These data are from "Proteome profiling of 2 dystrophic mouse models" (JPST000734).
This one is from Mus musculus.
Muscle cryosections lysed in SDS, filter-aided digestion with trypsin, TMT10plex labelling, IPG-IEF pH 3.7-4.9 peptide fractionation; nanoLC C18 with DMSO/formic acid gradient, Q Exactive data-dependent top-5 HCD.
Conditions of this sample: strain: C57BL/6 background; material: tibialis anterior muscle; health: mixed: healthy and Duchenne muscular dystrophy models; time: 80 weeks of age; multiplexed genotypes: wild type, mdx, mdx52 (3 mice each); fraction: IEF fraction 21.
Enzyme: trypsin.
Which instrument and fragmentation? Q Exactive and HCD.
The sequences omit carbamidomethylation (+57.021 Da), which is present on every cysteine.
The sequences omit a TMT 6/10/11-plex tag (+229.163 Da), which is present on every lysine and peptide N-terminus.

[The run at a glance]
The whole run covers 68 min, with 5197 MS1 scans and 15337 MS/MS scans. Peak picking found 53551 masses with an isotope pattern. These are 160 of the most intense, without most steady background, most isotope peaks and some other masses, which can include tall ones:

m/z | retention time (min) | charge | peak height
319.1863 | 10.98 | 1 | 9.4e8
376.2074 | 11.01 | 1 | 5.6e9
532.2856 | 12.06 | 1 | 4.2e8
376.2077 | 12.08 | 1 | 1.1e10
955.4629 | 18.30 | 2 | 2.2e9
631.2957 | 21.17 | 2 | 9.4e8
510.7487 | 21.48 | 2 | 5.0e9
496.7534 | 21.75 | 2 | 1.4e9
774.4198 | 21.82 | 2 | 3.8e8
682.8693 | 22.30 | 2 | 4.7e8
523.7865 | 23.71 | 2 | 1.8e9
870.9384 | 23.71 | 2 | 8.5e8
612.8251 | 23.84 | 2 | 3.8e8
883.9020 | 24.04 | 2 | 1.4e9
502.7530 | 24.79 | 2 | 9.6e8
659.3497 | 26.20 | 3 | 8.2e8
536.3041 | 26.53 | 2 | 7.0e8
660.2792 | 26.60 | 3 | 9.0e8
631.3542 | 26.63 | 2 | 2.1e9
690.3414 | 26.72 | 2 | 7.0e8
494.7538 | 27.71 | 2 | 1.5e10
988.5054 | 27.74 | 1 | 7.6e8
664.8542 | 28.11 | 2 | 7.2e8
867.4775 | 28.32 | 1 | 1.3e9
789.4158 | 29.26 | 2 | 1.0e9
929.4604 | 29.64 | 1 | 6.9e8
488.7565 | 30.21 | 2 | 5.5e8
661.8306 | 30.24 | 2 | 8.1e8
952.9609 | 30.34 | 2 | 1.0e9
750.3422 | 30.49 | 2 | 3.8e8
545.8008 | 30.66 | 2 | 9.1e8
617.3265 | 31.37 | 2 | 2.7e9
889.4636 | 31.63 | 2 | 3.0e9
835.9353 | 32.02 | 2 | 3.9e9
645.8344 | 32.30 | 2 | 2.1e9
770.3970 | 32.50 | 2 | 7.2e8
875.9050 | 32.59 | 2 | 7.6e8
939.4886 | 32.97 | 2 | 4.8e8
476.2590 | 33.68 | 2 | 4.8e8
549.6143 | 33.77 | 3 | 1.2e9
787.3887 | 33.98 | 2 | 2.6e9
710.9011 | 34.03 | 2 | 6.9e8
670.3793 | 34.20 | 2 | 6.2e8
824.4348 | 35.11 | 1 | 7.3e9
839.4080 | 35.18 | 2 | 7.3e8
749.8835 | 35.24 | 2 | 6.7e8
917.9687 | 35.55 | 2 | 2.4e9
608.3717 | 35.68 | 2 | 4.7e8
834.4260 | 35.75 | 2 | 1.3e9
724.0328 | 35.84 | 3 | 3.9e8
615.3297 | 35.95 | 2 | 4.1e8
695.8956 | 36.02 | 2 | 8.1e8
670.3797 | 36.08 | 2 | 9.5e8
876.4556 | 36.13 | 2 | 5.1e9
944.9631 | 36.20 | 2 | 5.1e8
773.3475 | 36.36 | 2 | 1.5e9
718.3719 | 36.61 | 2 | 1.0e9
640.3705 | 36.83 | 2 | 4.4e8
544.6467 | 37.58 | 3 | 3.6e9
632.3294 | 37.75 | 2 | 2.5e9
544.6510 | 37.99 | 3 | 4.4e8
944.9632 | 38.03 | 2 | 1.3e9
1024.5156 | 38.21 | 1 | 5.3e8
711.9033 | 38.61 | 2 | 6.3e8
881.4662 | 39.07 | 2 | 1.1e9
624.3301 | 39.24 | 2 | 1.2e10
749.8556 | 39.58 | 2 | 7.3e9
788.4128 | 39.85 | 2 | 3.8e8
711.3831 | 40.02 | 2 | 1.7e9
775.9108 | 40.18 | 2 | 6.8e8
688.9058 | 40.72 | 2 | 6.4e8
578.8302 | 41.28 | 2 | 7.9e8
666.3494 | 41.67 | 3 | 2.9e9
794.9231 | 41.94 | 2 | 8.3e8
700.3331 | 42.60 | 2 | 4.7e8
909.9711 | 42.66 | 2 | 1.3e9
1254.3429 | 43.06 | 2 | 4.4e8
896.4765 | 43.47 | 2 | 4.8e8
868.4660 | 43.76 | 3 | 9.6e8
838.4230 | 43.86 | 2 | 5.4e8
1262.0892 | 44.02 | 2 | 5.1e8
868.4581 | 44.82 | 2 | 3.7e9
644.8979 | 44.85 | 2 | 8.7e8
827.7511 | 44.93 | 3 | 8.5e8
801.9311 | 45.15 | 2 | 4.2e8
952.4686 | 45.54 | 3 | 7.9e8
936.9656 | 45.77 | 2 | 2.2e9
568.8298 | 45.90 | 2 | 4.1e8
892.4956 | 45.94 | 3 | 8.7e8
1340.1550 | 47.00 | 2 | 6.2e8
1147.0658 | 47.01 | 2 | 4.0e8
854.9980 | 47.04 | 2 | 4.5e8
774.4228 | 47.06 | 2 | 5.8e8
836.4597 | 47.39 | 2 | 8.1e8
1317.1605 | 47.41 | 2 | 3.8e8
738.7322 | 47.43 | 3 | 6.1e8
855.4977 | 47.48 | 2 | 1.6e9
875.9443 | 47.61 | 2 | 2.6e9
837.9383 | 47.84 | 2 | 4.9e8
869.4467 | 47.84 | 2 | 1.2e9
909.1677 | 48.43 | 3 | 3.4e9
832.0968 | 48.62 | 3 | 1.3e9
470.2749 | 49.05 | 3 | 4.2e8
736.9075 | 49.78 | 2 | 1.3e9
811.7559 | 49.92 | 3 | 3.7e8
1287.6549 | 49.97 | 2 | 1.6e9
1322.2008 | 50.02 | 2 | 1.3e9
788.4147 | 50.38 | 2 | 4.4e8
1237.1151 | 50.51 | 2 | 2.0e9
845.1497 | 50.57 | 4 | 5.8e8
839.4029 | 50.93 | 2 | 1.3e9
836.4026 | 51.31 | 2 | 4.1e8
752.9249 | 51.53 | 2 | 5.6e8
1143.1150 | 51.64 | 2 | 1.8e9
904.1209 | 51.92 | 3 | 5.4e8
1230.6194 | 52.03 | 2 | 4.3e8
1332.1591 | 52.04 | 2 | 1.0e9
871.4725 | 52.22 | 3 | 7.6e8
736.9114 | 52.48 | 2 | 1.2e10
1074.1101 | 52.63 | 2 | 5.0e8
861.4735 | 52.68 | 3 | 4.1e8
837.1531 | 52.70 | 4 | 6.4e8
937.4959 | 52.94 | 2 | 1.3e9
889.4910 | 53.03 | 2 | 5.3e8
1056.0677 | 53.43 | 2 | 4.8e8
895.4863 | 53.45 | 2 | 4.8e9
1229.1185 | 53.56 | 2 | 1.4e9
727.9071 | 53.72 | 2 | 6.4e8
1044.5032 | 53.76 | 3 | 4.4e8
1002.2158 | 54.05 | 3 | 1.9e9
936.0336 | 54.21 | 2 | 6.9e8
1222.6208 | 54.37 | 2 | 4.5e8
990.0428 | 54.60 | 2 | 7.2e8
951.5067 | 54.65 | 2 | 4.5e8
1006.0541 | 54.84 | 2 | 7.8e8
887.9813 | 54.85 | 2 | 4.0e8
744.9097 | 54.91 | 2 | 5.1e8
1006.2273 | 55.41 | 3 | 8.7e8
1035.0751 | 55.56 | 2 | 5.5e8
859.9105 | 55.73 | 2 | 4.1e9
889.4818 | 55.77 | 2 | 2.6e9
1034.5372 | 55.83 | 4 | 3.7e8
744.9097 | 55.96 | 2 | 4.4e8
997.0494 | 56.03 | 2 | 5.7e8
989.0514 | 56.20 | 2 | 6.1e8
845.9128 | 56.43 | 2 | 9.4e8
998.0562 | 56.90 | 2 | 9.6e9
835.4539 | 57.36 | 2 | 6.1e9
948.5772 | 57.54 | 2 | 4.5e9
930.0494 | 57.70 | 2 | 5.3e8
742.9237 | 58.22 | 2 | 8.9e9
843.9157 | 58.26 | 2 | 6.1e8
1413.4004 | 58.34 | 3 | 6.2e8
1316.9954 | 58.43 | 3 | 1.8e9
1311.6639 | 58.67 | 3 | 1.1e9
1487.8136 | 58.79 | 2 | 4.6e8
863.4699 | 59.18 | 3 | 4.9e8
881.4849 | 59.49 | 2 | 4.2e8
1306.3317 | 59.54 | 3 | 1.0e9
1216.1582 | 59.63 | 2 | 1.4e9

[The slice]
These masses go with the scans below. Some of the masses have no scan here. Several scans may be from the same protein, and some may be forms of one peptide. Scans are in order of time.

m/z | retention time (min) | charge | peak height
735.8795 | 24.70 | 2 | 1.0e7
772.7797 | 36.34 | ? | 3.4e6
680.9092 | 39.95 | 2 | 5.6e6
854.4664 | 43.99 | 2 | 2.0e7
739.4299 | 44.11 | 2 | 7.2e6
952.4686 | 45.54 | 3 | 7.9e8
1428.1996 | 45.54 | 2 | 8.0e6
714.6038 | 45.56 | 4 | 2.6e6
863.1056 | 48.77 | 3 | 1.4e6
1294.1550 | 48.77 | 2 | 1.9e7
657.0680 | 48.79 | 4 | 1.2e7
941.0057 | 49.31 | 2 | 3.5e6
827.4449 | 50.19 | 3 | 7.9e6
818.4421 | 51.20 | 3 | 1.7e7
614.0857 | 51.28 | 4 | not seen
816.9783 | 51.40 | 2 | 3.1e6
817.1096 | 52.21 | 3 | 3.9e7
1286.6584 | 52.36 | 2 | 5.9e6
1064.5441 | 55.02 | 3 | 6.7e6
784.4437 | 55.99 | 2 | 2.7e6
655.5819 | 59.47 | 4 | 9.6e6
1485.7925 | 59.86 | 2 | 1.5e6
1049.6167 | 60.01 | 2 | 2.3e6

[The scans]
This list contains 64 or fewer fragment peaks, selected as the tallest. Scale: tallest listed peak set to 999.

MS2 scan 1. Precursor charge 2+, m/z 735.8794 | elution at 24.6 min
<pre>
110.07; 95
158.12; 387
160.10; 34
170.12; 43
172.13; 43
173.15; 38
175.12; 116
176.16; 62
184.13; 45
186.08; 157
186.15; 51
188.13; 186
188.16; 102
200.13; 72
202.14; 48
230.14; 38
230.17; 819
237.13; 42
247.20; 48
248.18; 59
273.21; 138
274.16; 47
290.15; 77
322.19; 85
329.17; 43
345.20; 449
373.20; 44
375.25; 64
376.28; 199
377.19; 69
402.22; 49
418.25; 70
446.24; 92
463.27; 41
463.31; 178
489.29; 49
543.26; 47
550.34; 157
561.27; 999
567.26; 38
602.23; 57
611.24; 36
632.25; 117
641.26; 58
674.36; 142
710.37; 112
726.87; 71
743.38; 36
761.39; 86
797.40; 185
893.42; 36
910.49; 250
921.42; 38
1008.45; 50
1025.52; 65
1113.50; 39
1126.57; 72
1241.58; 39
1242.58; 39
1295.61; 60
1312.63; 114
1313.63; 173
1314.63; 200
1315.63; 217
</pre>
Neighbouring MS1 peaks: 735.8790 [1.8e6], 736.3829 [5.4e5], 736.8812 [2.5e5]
Fragment matches: 230.17 cleaved tag, 345.20 b1, 376.28 y1, 418.25 a2, 446.24 b2, 463.31 y2, 543.26 b3-H2O, 550.34 y3, 561.27 b3, 674.36 b4, 710.37 y4, 726.87 precursor-H2O++, 743.38 b5-H2O, 761.39 b5, 797.40 y5, 893.42 a6, 910.49 y6, 921.42 b6, 1008.45 b7, 1025.52 y7, 1126.57 y8
Proposed peptide: DTDLSCSSK [0.99]
Protein: EH domain-binding protein 1-like protein 1 (Ehbp1l1, Q99MS7)

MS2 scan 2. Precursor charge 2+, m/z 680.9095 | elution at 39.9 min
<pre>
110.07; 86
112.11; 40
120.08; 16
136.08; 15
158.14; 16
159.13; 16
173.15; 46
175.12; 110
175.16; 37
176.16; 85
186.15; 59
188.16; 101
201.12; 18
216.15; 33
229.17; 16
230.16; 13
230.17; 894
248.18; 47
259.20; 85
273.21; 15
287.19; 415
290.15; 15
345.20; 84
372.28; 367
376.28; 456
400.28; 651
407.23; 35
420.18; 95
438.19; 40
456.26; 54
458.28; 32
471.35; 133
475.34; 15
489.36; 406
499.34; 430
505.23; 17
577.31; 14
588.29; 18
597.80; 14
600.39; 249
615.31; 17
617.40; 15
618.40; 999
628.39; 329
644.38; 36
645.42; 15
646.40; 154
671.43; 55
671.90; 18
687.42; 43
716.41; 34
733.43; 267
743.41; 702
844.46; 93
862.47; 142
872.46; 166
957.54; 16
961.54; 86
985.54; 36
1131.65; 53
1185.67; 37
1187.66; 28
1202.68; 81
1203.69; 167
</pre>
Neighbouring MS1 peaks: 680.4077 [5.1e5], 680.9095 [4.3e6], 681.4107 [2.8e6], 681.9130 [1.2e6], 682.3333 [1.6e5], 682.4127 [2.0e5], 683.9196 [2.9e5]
Fragment matches: 230.17 cleaved tag, 259.20 a1, 287.19 b1, 372.28 a2, 376.28 y1, 400.28 b2, 471.35 a3, 489.36 y2, 499.34 b3, 600.39 y3-H2O, 618.40 y3, 628.39 b4, 671.90 precursor-H2O++, 716.41 y4-NH3, 733.43 y4, 743.41 b5, 844.46 y5-H2O, 862.47 y5, 872.46 b6, 957.54 a7, 961.54 y6, 985.54 b7
Proposed peptide: GLVEN[+0.9840]ELK [0.99]
Protein: LIM and cysteine-rich domains protein 1 (Lmcd1, Q8VEE1)

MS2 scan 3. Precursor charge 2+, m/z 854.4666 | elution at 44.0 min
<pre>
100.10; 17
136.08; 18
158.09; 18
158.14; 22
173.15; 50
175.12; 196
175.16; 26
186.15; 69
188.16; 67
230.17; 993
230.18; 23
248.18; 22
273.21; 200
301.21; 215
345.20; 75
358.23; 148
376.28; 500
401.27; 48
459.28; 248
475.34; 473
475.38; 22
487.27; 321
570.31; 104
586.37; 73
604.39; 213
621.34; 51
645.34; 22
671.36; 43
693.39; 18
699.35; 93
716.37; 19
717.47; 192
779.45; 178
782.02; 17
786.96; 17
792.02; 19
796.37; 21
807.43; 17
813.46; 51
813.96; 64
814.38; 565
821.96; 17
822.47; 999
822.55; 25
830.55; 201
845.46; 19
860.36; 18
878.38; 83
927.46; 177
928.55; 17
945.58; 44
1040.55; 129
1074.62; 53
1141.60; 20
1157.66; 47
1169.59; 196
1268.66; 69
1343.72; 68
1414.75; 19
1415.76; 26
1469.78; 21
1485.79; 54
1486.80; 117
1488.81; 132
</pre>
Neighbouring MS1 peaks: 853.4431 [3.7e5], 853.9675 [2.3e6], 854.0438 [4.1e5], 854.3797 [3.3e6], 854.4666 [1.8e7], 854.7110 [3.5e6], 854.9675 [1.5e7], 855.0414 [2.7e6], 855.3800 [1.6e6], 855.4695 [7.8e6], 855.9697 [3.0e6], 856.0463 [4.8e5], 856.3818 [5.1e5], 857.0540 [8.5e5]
Fragment matches: 230.17 cleaved tag, 273.21 a1, 301.21 b1, 358.23 b2, 376.28 y1, 459.28 a3, 475.34 y2, 487.27 b3, 570.31 b4-CH4SO, 586.37 y3-H2O, 604.39 y3, 699.35 b5-CH4SO, 717.47 y4, 814.38 b6-CH4SO, 822.47 precursor-CH4SO++, 830.55 y5, 845.46 precursor-H2O++, 860.36 b6-H2O, 878.38 b6, 927.46 b7-CH4SO, 928.55 y6-NH3, 945.58 y6, 1040.55 b8-CH4SO, 1074.62 y7, 1157.66 y8-CH4SO, 1169.59 b9-CH4SO, 1268.66 b10-CH4SO, 1343.72 y10-CH4SO
Proposed peptide: AGEM[+15.9949]EDILEVK [0.99]
Protein: Transforming, acidic coiled-coil containing protein 2 (Tacc2, E9Q8T1)

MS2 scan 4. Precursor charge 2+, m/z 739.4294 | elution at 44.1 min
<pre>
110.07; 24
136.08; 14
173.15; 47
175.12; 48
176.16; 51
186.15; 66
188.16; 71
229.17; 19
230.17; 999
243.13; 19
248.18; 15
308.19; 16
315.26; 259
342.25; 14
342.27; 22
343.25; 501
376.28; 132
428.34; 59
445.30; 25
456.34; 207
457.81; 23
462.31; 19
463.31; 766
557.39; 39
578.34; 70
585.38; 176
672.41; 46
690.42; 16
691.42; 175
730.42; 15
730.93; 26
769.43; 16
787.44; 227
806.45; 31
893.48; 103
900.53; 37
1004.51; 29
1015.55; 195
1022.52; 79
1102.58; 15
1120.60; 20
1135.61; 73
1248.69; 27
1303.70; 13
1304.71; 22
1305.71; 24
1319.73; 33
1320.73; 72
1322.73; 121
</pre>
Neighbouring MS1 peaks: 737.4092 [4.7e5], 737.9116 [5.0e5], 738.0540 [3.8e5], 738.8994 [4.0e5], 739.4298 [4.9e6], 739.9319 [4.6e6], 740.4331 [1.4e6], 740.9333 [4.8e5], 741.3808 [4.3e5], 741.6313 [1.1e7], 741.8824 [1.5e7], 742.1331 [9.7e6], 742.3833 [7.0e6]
Fragment matches: 230.17 cleaved tag, 243.13 int(IE), 315.26 a1, 343.25 b1, 376.28 y1, 428.34 a2, 445.30 y2-H2O, 456.34 b2, 463.31 y2, 557.39 a3, 578.34 y3, 585.38 b3, 672.41 b4, 691.42 y4, 730.42 precursor-H2O++, 769.43 b5-H2O, 787.44 b5, 806.45 y5, 893.48 y6, 900.53 b6, 1004.51 y7-H2O, 1015.55 b7, 1022.52 y7, 1102.58 b8, 1135.61 y8
Proposed peptide: LIESDLN[+0.9840]SK [0.99]
Protein: Protein phosphatase 1 regulatory subunit 12B (Ppp1r12b, Q8BG95)

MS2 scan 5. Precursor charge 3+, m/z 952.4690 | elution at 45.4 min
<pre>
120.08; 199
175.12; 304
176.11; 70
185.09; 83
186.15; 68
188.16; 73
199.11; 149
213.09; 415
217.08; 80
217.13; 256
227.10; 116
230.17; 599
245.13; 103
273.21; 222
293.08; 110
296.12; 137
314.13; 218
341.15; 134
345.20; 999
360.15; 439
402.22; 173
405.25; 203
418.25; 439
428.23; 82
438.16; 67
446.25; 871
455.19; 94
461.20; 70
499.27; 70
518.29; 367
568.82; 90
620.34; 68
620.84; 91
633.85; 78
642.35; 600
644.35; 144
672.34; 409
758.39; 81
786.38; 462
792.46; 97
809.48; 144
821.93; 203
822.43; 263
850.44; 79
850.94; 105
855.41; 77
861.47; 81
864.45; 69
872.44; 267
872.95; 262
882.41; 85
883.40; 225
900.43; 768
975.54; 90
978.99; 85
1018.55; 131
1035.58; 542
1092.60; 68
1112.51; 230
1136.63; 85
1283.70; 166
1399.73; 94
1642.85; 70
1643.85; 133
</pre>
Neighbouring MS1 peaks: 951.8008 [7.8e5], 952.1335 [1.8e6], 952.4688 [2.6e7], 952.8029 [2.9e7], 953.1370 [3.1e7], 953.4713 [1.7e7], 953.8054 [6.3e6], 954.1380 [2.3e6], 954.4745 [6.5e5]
Fragment matches: 120.08 F immonium, 175.12 y1, 185.09 int(PD-CO), 199.11 int(TP), 213.09 int(PD), 217.08 int(DT), 217.13 int(PF-CO), 227.10 int(PE), 230.17 cleaved tag, 245.13 int(PF), 296.12 int(PDT-H2O), 314.13 int(PDT), 341.15 int(PEN), 345.20 b1, 360.15 int(PFD), 405.25 y4++, 418.25 a2, 428.23 b2-H2O, 446.25 b2, 455.19 int(PENN), 461.20 int(DTPF), 518.29 y6++, 568.82 y7++, 642.35 y8++, 644.35 a4, 672.34 b4, 758.39 a5, 786.38 b5, 792.46 y4-NH3, 809.48 y4, 821.93 y11++, 822.43 y11++ M+1, 861.47 int(PENYK), 882.41 b6-H2O, 883.40 b6-NH3, 900.43 b6, 1018.55 y6-NH3, 1035.58 y6, 1112.51 b8, 1136.63 y7, 1283.70 y8, 1642.85 y11, 1643.85 y11 M+1
Proposed peptide: DTPENNPDTPFDFTPENYKR [0.99]
Protein: NADH dehydrogenase [ubiquinone] flavoprotein 2, mitochondrial (Ndufv2, Q9D6J6)

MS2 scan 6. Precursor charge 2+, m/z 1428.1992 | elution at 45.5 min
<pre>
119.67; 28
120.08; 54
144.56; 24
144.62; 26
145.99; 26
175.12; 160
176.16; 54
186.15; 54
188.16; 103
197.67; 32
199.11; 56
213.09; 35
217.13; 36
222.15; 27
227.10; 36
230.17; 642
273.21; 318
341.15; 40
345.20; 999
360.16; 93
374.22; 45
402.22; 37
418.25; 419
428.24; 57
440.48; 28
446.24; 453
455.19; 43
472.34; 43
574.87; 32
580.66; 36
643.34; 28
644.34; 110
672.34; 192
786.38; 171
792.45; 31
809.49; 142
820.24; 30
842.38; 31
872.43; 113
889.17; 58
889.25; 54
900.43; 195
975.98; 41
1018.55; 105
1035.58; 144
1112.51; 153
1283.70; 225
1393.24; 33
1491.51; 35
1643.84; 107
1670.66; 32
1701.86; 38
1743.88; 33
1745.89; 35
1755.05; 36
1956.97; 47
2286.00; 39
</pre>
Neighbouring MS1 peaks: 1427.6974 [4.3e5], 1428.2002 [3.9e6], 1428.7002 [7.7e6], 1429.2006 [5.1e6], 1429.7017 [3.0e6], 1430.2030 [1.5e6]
The same neutral mass as scan 5, in a different charge state and at about the same time. Recurring here: that scan's b4, b5, b6, b8, y1, y4, y6 and y8.
Fragment matches: 120.08 F immonium, 175.12 y1, 199.11 int(TP), 213.09 int(PD), 227.10 int(PE), 230.17 cleaved tag, 341.15 int(PEN), 345.20 b1, 360.16 int(PFD), 418.25 a2, 428.24 b2-H2O, 446.24 b2, 455.19 int(PENN), 644.34 a4, 672.34 b4, 786.38 b5, 792.45 y4-NH3, 809.49 y4, 872.43 a6, 900.43 b6, 1018.55 y6-NH3, 1035.58 y6, 1112.51 b8, 1283.70 y8, 1743.88 y12
Proposed peptide: DTPENNPDTPFDFTPENYKR [0.99]
Protein: NADH dehydrogenase [ubiquinone] flavoprotein 2, mitochondrial (Ndufv2, Q9D6J6)

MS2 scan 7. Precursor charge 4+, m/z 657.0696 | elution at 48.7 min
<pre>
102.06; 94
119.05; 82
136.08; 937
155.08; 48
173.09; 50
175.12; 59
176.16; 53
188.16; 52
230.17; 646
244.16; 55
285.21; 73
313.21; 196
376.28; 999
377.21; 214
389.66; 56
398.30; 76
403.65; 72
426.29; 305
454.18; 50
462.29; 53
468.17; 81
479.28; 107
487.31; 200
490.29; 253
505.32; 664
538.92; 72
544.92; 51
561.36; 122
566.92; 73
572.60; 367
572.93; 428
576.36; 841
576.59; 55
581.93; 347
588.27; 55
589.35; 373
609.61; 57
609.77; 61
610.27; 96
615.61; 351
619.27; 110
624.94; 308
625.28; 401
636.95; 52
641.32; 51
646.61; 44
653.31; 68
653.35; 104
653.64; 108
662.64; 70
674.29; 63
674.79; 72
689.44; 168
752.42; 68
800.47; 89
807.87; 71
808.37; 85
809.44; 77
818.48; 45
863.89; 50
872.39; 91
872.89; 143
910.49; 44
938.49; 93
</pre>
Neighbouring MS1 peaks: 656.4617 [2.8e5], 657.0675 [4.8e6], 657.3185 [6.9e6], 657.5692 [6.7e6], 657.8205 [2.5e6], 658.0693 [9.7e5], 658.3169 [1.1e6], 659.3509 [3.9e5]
Fragment matches: 102.06 E immonium, 136.08 Y immonium, 155.08 int(GP), 230.17 cleaved tag, 244.16 y2-H2O++, 376.28 y1, 377.21 b1, 426.29 b2-CH4SO, 462.29 a2, 487.31 y2-H2O, 490.29 b2, 505.32 y2, 576.36 y3, 589.35 b3-CH4SO, 653.35 b3, 689.44 y4, 752.42 b4-CH4SO, 800.47 y5-H2O, 809.44 b5-CH4SO, 818.48 y5, 938.49 b6-CH4SO
Proposed peptide: M[+15.9949]LYYGENQELGPEEIAEK plus a potassium ion in place of a proton (+37.956 Da), site not determined [0.40]
Protein: Laminin subunit alpha-4 (Lama4, P97927), if the peptide is right

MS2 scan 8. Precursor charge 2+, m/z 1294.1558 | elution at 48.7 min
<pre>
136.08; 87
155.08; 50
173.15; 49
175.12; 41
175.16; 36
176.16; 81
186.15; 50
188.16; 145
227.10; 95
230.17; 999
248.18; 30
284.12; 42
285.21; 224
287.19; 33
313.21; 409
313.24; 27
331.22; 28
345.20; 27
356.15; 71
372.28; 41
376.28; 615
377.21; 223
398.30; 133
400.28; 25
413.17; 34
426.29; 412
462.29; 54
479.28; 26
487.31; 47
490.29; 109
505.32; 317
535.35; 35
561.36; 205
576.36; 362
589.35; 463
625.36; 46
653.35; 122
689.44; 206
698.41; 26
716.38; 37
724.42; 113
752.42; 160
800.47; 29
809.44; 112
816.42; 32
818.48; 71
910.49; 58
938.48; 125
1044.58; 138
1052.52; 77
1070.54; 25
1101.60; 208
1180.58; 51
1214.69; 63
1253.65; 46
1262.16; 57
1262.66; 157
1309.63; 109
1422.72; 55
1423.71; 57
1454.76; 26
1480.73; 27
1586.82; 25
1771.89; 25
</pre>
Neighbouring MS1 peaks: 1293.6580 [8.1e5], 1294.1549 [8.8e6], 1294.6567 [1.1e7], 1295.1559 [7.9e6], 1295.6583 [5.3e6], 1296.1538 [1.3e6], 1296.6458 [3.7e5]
Fragment matches: 136.08 Y immonium, 230.17 cleaved tag, 284.12 int(GPE), 356.15 int(PEE), 376.28 y1, 377.21 b1, 413.17 int(GPEE), 426.29 b2-CH4SO, 462.29 a2, 487.31 y2-H2O, 490.29 b2, 505.32 y2, 576.36 y3, 589.35 b3-CH4SO, 625.36 a3, 653.35 b3, 689.44 y4, 752.42 b4-CH4SO, 800.47 y5-H2O, 809.44 b5-CH4SO, 816.42 b4, 818.48 y5, 938.48 b6-CH4SO, 1044.58 y7, 1052.52 b7-CH4SO, 1101.60 y8, 1180.58 b8-CH4SO, 1214.69 y9, 1262.16 precursor-CH4SO++, 1262.66 precursor-CH4SO++ M+1, 1309.63 b9-CH4SO, 1422.72 b10-CH4SO, 1423.71 b10-CH4SO M+1, 1454.76 y11-NH3, 1771.89 y14
Proposed peptide: M[+15.9949]LYYGENQELGPEEIAEK [0.99]
Protein: Laminin subunit alpha-4 (Lama4, P97927)

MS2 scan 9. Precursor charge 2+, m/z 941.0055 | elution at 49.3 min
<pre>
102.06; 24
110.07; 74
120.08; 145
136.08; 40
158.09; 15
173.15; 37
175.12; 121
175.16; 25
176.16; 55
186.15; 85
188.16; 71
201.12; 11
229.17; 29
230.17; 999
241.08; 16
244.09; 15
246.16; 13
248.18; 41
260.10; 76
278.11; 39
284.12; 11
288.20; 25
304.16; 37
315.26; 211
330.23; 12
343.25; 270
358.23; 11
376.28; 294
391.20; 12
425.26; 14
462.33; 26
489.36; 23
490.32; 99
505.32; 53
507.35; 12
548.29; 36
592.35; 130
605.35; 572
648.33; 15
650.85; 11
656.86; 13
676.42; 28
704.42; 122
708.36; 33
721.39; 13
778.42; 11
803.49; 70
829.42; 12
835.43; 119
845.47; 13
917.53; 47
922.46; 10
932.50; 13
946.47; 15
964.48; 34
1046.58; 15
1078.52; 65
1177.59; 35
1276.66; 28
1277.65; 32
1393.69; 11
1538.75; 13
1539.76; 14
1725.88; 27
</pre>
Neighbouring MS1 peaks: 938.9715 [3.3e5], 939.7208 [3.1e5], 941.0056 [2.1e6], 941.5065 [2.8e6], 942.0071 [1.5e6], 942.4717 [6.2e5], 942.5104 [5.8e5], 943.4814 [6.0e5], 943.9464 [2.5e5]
Fragment matches: 102.06 E immonium, 120.08 F immonium, 230.17 cleaved tag, 244.09 int(NE), 315.26 a1, 343.25 b1, 376.28 y1, 462.33 a2, 490.32 b2, 505.32 y2, 592.35 y3, 605.35 b3, 676.42 a4, 704.42 b4, 721.39 y4, 778.42 y5, 803.49 b5, 835.43 y6, 917.53 b6, 932.50 precursor-NH3++, 946.47 y7-H2O, 964.48 y7, 1046.58 b7, 1078.52 y8, 1177.59 y9, 1276.66 y10, 1277.65 y10 M+1, 1538.75 y12, 1539.76 y12 M+1
Proposed peptide: IFDVVNEGGESEK [0.99]
Protein: Ryanodine receptor 1 (Ryr1, E9PZQ0)

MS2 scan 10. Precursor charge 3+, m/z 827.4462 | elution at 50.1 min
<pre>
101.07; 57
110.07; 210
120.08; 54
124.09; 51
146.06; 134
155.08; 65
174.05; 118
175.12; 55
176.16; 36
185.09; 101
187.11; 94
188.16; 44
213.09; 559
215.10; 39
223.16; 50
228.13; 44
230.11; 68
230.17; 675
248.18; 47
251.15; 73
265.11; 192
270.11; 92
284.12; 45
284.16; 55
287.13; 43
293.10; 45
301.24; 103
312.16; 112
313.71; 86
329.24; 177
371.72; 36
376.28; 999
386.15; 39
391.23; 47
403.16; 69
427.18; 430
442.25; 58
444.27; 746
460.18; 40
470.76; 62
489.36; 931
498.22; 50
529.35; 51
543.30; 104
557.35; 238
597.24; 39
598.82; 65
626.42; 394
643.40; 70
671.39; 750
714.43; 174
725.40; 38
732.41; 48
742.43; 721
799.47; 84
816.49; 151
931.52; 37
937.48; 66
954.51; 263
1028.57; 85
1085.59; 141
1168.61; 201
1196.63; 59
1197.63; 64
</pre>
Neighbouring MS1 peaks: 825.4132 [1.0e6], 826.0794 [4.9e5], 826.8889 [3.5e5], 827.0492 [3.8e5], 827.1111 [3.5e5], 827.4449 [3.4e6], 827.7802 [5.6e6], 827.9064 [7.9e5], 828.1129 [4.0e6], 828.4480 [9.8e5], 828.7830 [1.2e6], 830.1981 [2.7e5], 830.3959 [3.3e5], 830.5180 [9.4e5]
Fragment matches: 101.07 Q immonium, 110.07 H immonium, 155.08 int(GP), 185.09 int(PD-CO), 187.11 int(DV-CO), 213.09 int(PD), 215.10 int(DV), 223.16 int(HL-CO), 228.13 int(IN), 230.17 cleaved tag, 251.15 int(HL), 270.11 int(GPD), 284.12 int(APD), 301.24 a1, 312.16 int(PDV), 313.71 y3++, 329.24 b1, 376.28 y1, 403.16 int(PDW[+3.9949]), 427.18 int(PDVD), 444.27 b2, 460.18 int(GPDW[+3.9949]), 489.36 y2, 529.35 a3, 543.30 y7++, 557.35 b3, 598.82 y8-NH3++, 626.42 y3, 643.40 a4, 671.39 b4, 714.43 a5, 725.40 b5-NH3, 742.43 b5, 799.47 y4-NH3, 816.49 y4, 931.52 y5, 937.48 b7-NH3, 954.51 b7, 1028.57 y6, 1085.59 y7, 1168.61 b9, 1196.63 y8-NH3, 1197.63 y8-NH3 M+1
Proposed peptide: VDINAPDVDVQGPDW[+3.9949]HLK [0.90]
Protein: AHNAK nucleoprotein (Ahnak, E9Q616)

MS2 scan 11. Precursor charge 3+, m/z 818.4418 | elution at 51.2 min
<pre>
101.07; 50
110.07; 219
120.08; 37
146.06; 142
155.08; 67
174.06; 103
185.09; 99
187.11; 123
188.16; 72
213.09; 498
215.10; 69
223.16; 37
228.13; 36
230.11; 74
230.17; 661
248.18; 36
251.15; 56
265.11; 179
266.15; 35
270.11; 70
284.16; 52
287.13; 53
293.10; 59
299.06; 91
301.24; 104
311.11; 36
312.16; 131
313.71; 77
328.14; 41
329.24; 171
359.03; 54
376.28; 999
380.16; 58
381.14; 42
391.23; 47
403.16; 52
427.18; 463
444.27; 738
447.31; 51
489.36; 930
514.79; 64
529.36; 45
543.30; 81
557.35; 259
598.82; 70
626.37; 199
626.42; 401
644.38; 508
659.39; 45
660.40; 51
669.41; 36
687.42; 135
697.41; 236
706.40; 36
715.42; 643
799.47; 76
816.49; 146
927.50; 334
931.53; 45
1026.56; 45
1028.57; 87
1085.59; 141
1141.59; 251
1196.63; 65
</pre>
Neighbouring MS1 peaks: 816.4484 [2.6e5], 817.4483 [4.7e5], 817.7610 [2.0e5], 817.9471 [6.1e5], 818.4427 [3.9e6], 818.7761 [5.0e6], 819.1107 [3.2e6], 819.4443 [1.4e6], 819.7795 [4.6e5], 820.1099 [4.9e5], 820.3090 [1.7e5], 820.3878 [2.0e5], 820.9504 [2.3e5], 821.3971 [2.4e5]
Fragment matches: 101.07 Q immonium, 110.07 H immonium, 155.08 int(GP), 185.09 int(PD-CO), 187.11 int(DV-CO), 213.09 int(PD), 215.10 int(DV), 223.16 int(HL-CO), 228.13 int(VQ), 230.17 cleaved tag, 251.15 int(HL), 270.11 int(GPD), 301.24 a1, 312.16 int(PDV), 313.71 y3++, 328.14 int(W[+3.9949]H), 329.24 b1, 376.28 y1, 403.16 int(PDW[+3.9949]), 427.18 int(PDVD), 444.27 b2, 489.36 y2, 514.79 y6++, 529.36 a3, 543.30 y7++, 557.35 b3, 598.82 y8-NH3++, 626.37 b4-H2O, 626.42 y3, 644.38 b4, 687.42 a5, 697.41 b5-H2O, 715.42 b5, 799.47 y4-NH3, 816.49 y4, 927.50 b7, 931.53 y5, 1026.56 b8, 1028.57 y6, 1085.59 y7, 1141.59 b9, 1196.63 y8-NH3
Proposed peptide: VDISAPDVDVQGPDW[+3.9949]HLK [0.90]
Protein: AHNAK nucleoprotein (Ahnak, E9Q616)

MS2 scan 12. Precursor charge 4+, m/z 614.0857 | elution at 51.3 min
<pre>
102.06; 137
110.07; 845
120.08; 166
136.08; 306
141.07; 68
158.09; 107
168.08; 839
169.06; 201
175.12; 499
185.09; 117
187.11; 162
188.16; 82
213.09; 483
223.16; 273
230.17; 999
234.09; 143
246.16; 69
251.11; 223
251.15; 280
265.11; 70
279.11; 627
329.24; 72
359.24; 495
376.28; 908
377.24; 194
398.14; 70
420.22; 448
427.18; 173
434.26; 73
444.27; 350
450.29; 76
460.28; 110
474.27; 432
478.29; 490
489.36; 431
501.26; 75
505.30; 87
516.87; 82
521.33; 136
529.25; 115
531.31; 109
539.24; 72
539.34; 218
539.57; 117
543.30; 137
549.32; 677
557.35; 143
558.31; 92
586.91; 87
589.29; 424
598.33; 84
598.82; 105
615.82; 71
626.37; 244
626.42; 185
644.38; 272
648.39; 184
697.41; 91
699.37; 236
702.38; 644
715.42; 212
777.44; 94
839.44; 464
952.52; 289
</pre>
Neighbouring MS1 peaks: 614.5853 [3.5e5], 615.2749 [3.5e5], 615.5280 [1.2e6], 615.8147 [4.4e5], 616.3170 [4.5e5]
Same neutral mass as scan 11, in a different charge state and at about the same time. The peaks in common include that scan's b2, b3, b4, b5, y1, y2, y3 and y7++.
Fragment matches: 110.07 H immonium, 230.17 cleaved tag, 329.24 b1, 376.28 y1, 427.18 int(PDVD), 444.27 b2, 489.36 y2, 539.34 b3-H2O, 543.30 y7++, 557.35 b3, 598.33 y8-H2O++, 598.82 y8-NH3++, 626.37 b4-H2O, 626.42 y3, 644.38 b4, 697.41 b5-H2O, 715.42 b5
Proposed peptide: VDISAPDVDVQGPDW[+3.9949]HLK [0.85]
Protein: AHNAK nucleoprotein (Ahnak, E9Q616)

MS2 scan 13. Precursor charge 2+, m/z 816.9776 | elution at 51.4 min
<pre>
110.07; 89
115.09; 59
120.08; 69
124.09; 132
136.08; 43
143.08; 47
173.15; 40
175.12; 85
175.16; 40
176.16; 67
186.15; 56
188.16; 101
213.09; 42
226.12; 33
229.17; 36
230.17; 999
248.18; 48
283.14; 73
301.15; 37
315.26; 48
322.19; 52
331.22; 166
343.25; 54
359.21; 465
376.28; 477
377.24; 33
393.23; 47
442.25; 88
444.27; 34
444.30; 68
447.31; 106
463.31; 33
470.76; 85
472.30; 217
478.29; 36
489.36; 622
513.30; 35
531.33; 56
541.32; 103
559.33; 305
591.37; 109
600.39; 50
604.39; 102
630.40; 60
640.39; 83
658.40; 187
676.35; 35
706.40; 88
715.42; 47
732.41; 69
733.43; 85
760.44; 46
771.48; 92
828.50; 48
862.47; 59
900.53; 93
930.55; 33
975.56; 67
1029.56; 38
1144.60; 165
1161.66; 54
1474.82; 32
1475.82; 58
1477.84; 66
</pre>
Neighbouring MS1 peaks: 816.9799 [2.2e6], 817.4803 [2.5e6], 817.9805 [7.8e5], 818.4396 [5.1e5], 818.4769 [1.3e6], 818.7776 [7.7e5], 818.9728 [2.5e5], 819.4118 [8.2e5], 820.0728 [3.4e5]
Fragment matches: 230.17 cleaved tag, 331.22 a1, 359.21 b1, 376.28 y1, 444.30 a2, 472.30 b2, 489.36 y2, 531.33 a3, 541.32 b3-H2O, 559.33 b3, 604.39 y3, 630.40 a4, 640.39 b4-H2O, 658.40 b4, 715.42 y4-H2O, 733.43 y4, 771.48 b5, 862.47 y5, 900.53 b6, 975.56 y6, 1029.56 b7, 1144.60 b8, 1161.66 y8
Proposed peptide: ELSVLEEDIK [0.99]
Protein: E3 ubiquitin-protein ligase COP1 (Cop1, Q9R1A8)

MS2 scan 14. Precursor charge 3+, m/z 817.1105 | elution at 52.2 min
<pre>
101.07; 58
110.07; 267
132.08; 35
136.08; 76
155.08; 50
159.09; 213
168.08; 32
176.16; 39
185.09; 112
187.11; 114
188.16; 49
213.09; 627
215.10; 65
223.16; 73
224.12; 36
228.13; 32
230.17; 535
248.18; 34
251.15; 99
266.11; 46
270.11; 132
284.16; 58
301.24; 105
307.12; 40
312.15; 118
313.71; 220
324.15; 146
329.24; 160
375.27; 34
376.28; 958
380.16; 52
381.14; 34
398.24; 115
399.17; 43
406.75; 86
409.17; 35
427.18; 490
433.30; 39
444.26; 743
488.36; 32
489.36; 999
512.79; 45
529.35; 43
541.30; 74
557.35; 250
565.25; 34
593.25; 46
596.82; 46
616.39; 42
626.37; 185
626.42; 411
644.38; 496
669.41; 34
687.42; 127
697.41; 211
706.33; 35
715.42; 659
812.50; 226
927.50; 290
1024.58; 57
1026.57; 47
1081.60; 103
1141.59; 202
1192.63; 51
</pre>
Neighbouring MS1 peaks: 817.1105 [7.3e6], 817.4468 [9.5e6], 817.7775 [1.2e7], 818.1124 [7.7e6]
Against scan 11, this peptide measures about 3.99 Da lighter. The peaks in common include scan 11's b5, b7, b8, b9, y1, y2, y3 and y3++. Shifted by that mass, divided by the ion's charge: scan 11's y4 to 812.50, y6 to 1024.58, y6++ to 512.79, y7 to 1081.60, y7++ to 541.30.
Fragment matches: 101.07 Q immonium, 110.07 H immonium, 155.08 int(GP), 159.09 W immonium, 185.09 int(PD-CO), 187.11 int(DV-CO), 213.09 int(PD), 215.10 int(DV), 223.16 int(HL-CO), 228.13 int(VQ), 230.17 cleaved tag, 251.15 int(HL), 270.11 int(GPD), 301.24 a1, 312.15 int(PDV), 313.71 y3++, 324.15 int(WH), 329.24 b1, 376.28 y1, 398.24 y4-NH3++, 399.17 int(PDW), 406.75 y4++, 427.18 int(PDVD), 444.26 b2, 489.36 y2, 512.79 y6++, 529.35 a3, 541.30 y7++, 557.35 b3, 596.82 y8-NH3++, 616.39 a4, 626.37 b4-H2O, 626.42 y3, 644.38 b4, 687.42 a5, 697.41 b5-H2O, 715.42 b5, 812.50 y4, 927.50 b7, 1024.58 y6, 1026.57 b8, 1081.60 y7, 1141.59 b9, 1192.63 y8-NH3
Proposed peptide: VDISAPDVDVQGPDWHLK [0.99]
Protein: AHNAK nucleoprotein (Ahnak, E9Q616)

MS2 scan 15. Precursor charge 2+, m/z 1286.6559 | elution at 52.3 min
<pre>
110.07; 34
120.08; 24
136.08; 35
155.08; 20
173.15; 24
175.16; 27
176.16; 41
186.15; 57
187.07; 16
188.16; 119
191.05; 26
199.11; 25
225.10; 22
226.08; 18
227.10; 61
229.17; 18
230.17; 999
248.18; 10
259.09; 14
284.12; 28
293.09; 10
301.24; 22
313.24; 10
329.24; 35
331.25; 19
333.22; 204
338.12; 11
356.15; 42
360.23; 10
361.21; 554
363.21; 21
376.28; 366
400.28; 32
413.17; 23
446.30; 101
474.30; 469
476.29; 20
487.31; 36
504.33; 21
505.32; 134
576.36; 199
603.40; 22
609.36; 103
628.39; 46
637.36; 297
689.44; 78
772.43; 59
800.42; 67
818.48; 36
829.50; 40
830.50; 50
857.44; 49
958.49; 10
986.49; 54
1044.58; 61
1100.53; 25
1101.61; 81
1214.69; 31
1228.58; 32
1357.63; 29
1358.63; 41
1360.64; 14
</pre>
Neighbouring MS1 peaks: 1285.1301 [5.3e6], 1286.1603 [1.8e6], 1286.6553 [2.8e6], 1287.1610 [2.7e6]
Fragment matches: 136.08 Y immonium, 155.08 int(GP), 187.07 int(GE), 199.11 int(PE-CO), 227.10 int(PE), 230.17 cleaved tag, 259.09 int(EE), 284.12 int(GPE), 333.22 a1, 356.15 int(PEE), 361.21 b1, 376.28 y1, 413.17 int(GPEE), 446.30 a2, 474.30 b2, 487.31 y2-H2O, 505.32 y2, 576.36 y3, 609.36 a3, 637.36 b3, 689.44 y4, 772.43 a4, 800.42 b4, 818.48 y5, 857.44 b5, 958.49 a6, 986.49 b6, 1044.58 y7, 1100.53 b7, 1214.69 y9, 1228.58 b8, 1357.63 b9, 1358.63 b9 M+1
Proposed peptide: MLYYGENQELGPEEIAEK with an M+1 precursor [0.99]
Protein: Laminin subunit alpha-4 (Lama4, P97927)

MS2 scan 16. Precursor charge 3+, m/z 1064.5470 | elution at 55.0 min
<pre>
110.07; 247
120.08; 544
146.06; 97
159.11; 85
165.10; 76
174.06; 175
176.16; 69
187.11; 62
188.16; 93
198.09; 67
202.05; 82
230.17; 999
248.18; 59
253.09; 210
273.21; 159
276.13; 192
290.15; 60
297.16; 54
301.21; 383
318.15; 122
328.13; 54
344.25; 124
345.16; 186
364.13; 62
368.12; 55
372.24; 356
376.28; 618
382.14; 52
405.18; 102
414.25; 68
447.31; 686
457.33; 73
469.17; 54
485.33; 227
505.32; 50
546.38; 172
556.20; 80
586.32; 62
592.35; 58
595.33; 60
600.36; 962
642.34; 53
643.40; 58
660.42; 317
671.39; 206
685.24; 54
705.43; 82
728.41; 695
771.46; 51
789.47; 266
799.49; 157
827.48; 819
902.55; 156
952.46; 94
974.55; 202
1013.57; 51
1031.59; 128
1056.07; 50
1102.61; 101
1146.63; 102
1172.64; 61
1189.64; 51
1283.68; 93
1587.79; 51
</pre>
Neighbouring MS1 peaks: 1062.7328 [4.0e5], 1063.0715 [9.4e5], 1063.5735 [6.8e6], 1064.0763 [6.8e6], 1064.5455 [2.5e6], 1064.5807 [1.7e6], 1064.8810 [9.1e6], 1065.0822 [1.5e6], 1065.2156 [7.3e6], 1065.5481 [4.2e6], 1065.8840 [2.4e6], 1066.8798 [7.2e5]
Fragment matches: 110.07 H immonium, 120.08 F immonium, 159.11 int(SV-CO), 187.11 int(SV), 230.17 cleaved tag, 253.09 int(DH), 273.21 a1, 276.13 int(FQ), 290.15 int(VW[+31.9898]-CO), 301.21 b1, 318.15 int(VW[+31.9898]), 344.25 a2, 364.13 int(HDE-H2O), 368.12 int(DHD), 372.24 b2, 376.28 y1, 382.14 int(HDE), 405.18 int(SVW[+31.9898]), 447.31 y2, 457.33 a3, 469.17 int(TDHD), 485.33 b3, 546.38 y3, 600.36 b4, 642.34 y9++, 643.40 y4-NH3, 660.42 y4, 671.39 b5, 728.41 b6, 771.46 y5-H2O, 789.47 y5, 799.49 a7, 827.48 b7, 902.55 y6, 952.46 y14++, 974.55 b8, 1013.57 y7-H2O, 1031.59 y7, 1102.61 b9, 1146.63 y8, 1189.64 b10, 1283.68 y9
Proposed peptide: AALDAGVFQSVW[+31.9898]VSTDHDEIENVAK [0.85]
Protein: N-acylneuraminate cytidylyltransferase (Cmas, Q99KK2)

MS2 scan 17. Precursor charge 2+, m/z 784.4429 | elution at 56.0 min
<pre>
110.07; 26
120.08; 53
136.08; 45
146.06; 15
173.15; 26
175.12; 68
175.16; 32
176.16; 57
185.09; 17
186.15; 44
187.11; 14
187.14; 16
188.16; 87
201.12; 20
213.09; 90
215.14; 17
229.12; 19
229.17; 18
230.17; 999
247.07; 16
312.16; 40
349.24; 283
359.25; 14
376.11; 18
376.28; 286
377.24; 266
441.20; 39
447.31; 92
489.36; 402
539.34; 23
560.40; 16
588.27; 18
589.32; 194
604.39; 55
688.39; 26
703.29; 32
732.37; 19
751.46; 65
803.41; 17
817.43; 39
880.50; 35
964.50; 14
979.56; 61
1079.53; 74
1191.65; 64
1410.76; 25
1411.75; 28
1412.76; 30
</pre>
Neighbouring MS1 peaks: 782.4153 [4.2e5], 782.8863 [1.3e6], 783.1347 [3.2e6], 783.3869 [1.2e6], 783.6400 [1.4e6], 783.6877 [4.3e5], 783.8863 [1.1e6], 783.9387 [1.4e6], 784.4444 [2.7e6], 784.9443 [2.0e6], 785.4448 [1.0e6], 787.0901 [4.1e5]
Fragment matches: 120.08 F immonium, 185.09 int(PD-CO), 201.12 int(VE-CO), 213.09 int(PD), 229.12 int(VE), 230.17 cleaved tag, 312.16 int(PDV), 349.24 a1, 359.25 y1-NH3, 376.28 y1, 377.24 b1, 441.20 int(PDVE), 489.36 y2, 588.27 int(PDVEF), 589.32 b3, 604.39 y3, 688.39 b4, 703.29 int(PDVEFD), 751.46 y4, 817.43 b5, 880.50 y5, 964.50 b6, 979.56 y6, 1079.53 b7, 1191.65 y8
Proposed peptide: FPDVEFDIK [0.99]
Protein: AHNAK nucleoprotein (Ahnak, E9Q616)

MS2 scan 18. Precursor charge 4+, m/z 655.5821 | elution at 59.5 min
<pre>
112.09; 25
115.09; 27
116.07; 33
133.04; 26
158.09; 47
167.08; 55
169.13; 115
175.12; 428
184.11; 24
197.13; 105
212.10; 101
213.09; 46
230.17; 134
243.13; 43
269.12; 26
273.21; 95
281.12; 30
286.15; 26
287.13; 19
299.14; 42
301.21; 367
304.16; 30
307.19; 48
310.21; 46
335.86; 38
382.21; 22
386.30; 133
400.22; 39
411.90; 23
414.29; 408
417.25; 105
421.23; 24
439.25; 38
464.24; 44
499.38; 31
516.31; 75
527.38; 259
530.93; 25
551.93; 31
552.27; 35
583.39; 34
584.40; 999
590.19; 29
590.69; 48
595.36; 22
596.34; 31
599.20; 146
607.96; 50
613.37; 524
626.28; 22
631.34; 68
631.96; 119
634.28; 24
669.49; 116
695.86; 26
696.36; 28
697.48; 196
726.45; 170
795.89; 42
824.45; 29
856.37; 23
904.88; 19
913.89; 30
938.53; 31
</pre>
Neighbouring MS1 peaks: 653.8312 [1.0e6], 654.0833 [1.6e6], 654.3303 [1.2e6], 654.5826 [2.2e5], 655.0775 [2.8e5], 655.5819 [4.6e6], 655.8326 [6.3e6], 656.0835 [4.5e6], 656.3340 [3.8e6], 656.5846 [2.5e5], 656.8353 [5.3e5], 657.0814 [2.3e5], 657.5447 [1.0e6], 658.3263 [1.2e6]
Fragment matches: 112.09 R-NH3 immonium, 133.04 C(cam) immonium, 158.09 y1-NH3, 169.13 int(PV-CO), 175.12 y1, 184.11 int(PN-CO), 197.13 int(PV), 212.10 int(PN), 213.09 int(PD), 230.17 cleaved tag, 243.13 int(LE), 273.21 a1, 281.12 int(PNS-H2O), 286.15 y2-H2O, 287.13 y2-NH3, 299.14 int(PNS), 301.21 b1, 304.16 y2, 307.19 y5++, 310.21 int(IPV), 382.21 int(GLPN), 386.30 a2, 400.22 y3-NH3, 414.29 b2, 417.25 y3, 439.25 int(PVLE), 499.38 a3, 516.31 y4, 527.38 b3, 584.40 b4, 595.36 y5-H2O, 596.34 y5-NH3, 613.37 y5, 669.49 a5, 697.48 b5, 726.45 y6, 824.45 y7-NH3, 856.37 y14++, 904.88 y15-NH3++, 938.53 y8
Proposed peptide: AILGLPNSVEEMCPDIPVLER with a calcium ion in place of two protons (+37.947 Da); the site is not settled [0.90]
Protein: Ryanodine receptor 1 (Ryr1, E9PZQ0)

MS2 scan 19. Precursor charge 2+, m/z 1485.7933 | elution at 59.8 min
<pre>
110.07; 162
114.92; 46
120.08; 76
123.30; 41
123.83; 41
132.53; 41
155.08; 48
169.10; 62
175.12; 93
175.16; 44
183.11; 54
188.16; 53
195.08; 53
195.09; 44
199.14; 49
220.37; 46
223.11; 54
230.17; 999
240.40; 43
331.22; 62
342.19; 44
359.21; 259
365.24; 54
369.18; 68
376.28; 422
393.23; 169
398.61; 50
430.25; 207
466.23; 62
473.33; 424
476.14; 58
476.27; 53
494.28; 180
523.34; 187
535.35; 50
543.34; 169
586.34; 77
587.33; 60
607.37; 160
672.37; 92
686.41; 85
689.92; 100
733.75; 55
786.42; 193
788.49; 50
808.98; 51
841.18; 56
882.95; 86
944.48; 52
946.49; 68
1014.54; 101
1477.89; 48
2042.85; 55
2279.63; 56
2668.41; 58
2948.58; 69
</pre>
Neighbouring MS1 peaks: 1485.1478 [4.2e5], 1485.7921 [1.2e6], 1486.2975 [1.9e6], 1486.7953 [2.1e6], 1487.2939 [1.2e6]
Fragment matches: 120.08 F immonium, 230.17 cleaved tag, 331.22 a1, 359.21 b1, 376.28 y1, 430.25 b2, 523.34 y2, 543.34 b3, 672.37 b4, 686.41 y3, 786.42 b5, 1014.54 b7
Proposed peptide: EALENIDPATQM[+15.9949]LILNCIYFK [0.90]
Protein: Heparin cofactor 2 (Serpind1, P49182)

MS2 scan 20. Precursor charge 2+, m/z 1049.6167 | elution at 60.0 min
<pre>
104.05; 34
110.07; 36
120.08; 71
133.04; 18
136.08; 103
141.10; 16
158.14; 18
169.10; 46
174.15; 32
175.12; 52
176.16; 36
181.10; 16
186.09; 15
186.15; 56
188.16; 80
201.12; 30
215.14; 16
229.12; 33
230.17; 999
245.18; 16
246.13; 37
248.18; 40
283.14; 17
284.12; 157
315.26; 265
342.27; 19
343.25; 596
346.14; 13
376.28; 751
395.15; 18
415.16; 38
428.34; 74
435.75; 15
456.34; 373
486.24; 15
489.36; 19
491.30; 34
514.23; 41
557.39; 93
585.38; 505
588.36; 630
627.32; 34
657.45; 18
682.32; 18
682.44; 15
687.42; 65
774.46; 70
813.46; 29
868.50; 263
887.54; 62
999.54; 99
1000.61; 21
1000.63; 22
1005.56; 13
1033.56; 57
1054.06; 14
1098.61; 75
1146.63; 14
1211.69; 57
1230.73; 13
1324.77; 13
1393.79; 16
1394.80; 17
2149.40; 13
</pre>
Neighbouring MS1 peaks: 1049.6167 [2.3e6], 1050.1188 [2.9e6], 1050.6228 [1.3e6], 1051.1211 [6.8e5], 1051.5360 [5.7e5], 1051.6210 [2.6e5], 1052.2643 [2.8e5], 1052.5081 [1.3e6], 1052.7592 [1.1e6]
Fragment matches: 104.05 M immonium, 141.10 int(PA-CO), 169.10 int(PA), 201.12 int(LS), 230.17 cleaved tag, 284.12 int(PAD), 315.26 a1, 343.25 b1, 346.14 int(DMV), 376.28 y1, 415.16 int(PADM), 428.34 a2, 456.34 b2, 491.30 y2, 514.23 int(PADMV), 557.39 a3, 585.38 b3, 588.36 y3, 627.32 int(PADMVL), 682.44 b4, 687.42 y4, 774.46 y5, 868.50 b6, 887.54 y6, 999.54 b7, 1000.63 y7, 1098.61 b8, 1211.69 b9, 1230.73 y9, 1324.77 b10, 1393.79 b11-H2O, 1394.80 b11-H2O M+1
Proposed peptide: LLEPADMVLLSVPDK [0.99]
Protein: EH domain-binding protein 1-like protein 1 (Ehbp1l1, Q99MS7)

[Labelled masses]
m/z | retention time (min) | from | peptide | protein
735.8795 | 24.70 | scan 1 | DTDLSCSSK | Ehbp1l1
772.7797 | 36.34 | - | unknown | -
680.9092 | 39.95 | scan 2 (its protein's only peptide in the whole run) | GLVEN[+0.9840]ELK | Lmcd1 (rests on one peptide)
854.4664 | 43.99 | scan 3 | AGEM[+15.9949]EDILEVK | Tacc2
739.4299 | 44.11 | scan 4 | LIESDLN[+0.9840]SK | Ppp1r12b
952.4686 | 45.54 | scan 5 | DTPENNPDTPFDFTPENYKR | Ndufv2
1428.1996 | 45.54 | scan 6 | DTPENNPDTPFDFTPENYKR | Ndufv2
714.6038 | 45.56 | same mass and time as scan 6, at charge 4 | DTPENNPDTPFDFTPENYKR | Ndufv2
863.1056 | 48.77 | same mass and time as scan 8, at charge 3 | M[+15.9949]LYYGENQELGPEEIAEK | Lama4
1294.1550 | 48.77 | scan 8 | M[+15.9949]LYYGENQELGPEEIAEK | Lama4
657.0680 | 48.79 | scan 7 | M[+15.9949]LYYGENQELGPEEIAEK + a potassium ion in place of a proton (+37.956 Da) (site open) (only a guess) | Lama4, if the peptide is right
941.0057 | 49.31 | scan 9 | IFDVVNEGGESEK | Ryr1
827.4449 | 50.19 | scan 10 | VDINAPDVDVQGPDW[+3.9949]HLK | Ahnak
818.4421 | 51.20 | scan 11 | VDISAPDVDVQGPDW[+3.9949]HLK | Ahnak
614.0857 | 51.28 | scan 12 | VDISAPDVDVQGPDW[+3.9949]HLK | Ahnak
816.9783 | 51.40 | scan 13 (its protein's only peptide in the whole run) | ELSVLEEDIK | Cop1 (rests on one peptide)
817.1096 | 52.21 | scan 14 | VDISAPDVDVQGPDWHLK | Ahnak
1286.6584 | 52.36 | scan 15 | MLYYGENQELGPEEIAEK with an M+1 precursor | Lama4
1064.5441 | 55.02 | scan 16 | AALDAGVFQSVW[+31.9898]VSTDHDEIENVAK | Cmas
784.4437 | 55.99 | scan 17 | FPDVEFDIK | Ahnak
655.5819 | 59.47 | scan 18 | AILGLPNSVEEMCPDIPVLER and a calcium ion in place of two protons (+37.947 Da), position not fixed by the fragments | Ryr1
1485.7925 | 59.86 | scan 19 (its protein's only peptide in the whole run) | EALENIDPATQM[+15.9949]LILNCIYFK | Serpind1 (rests on one peptide)
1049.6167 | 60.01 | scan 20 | LLEPADMVLLSVPDK | Ehbp1l1

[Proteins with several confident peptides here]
- Scans 1 and 20: 2 peptides of EH domain-binding protein 1-like protein 1 (Ehbp1l1, Q99MS7). These scans cover residues 1287-1301 and 1385-1393 of its 1716 residues.
- Scans 9 and 18: 2 peptides of Ryanodine receptor 1 (Ryr1, E9PZQ0). These scans cover residues 3229-3249 and 4221-4233 of its 5035 residues.
- Scans 10, 11, 12, 14 and 17: 3 peptides of AHNAK nucleoprotein (Ahnak, E9Q616). These scans cover residues 1235-1252, 2478-2495 and 4870-4878 of its 5656 residues.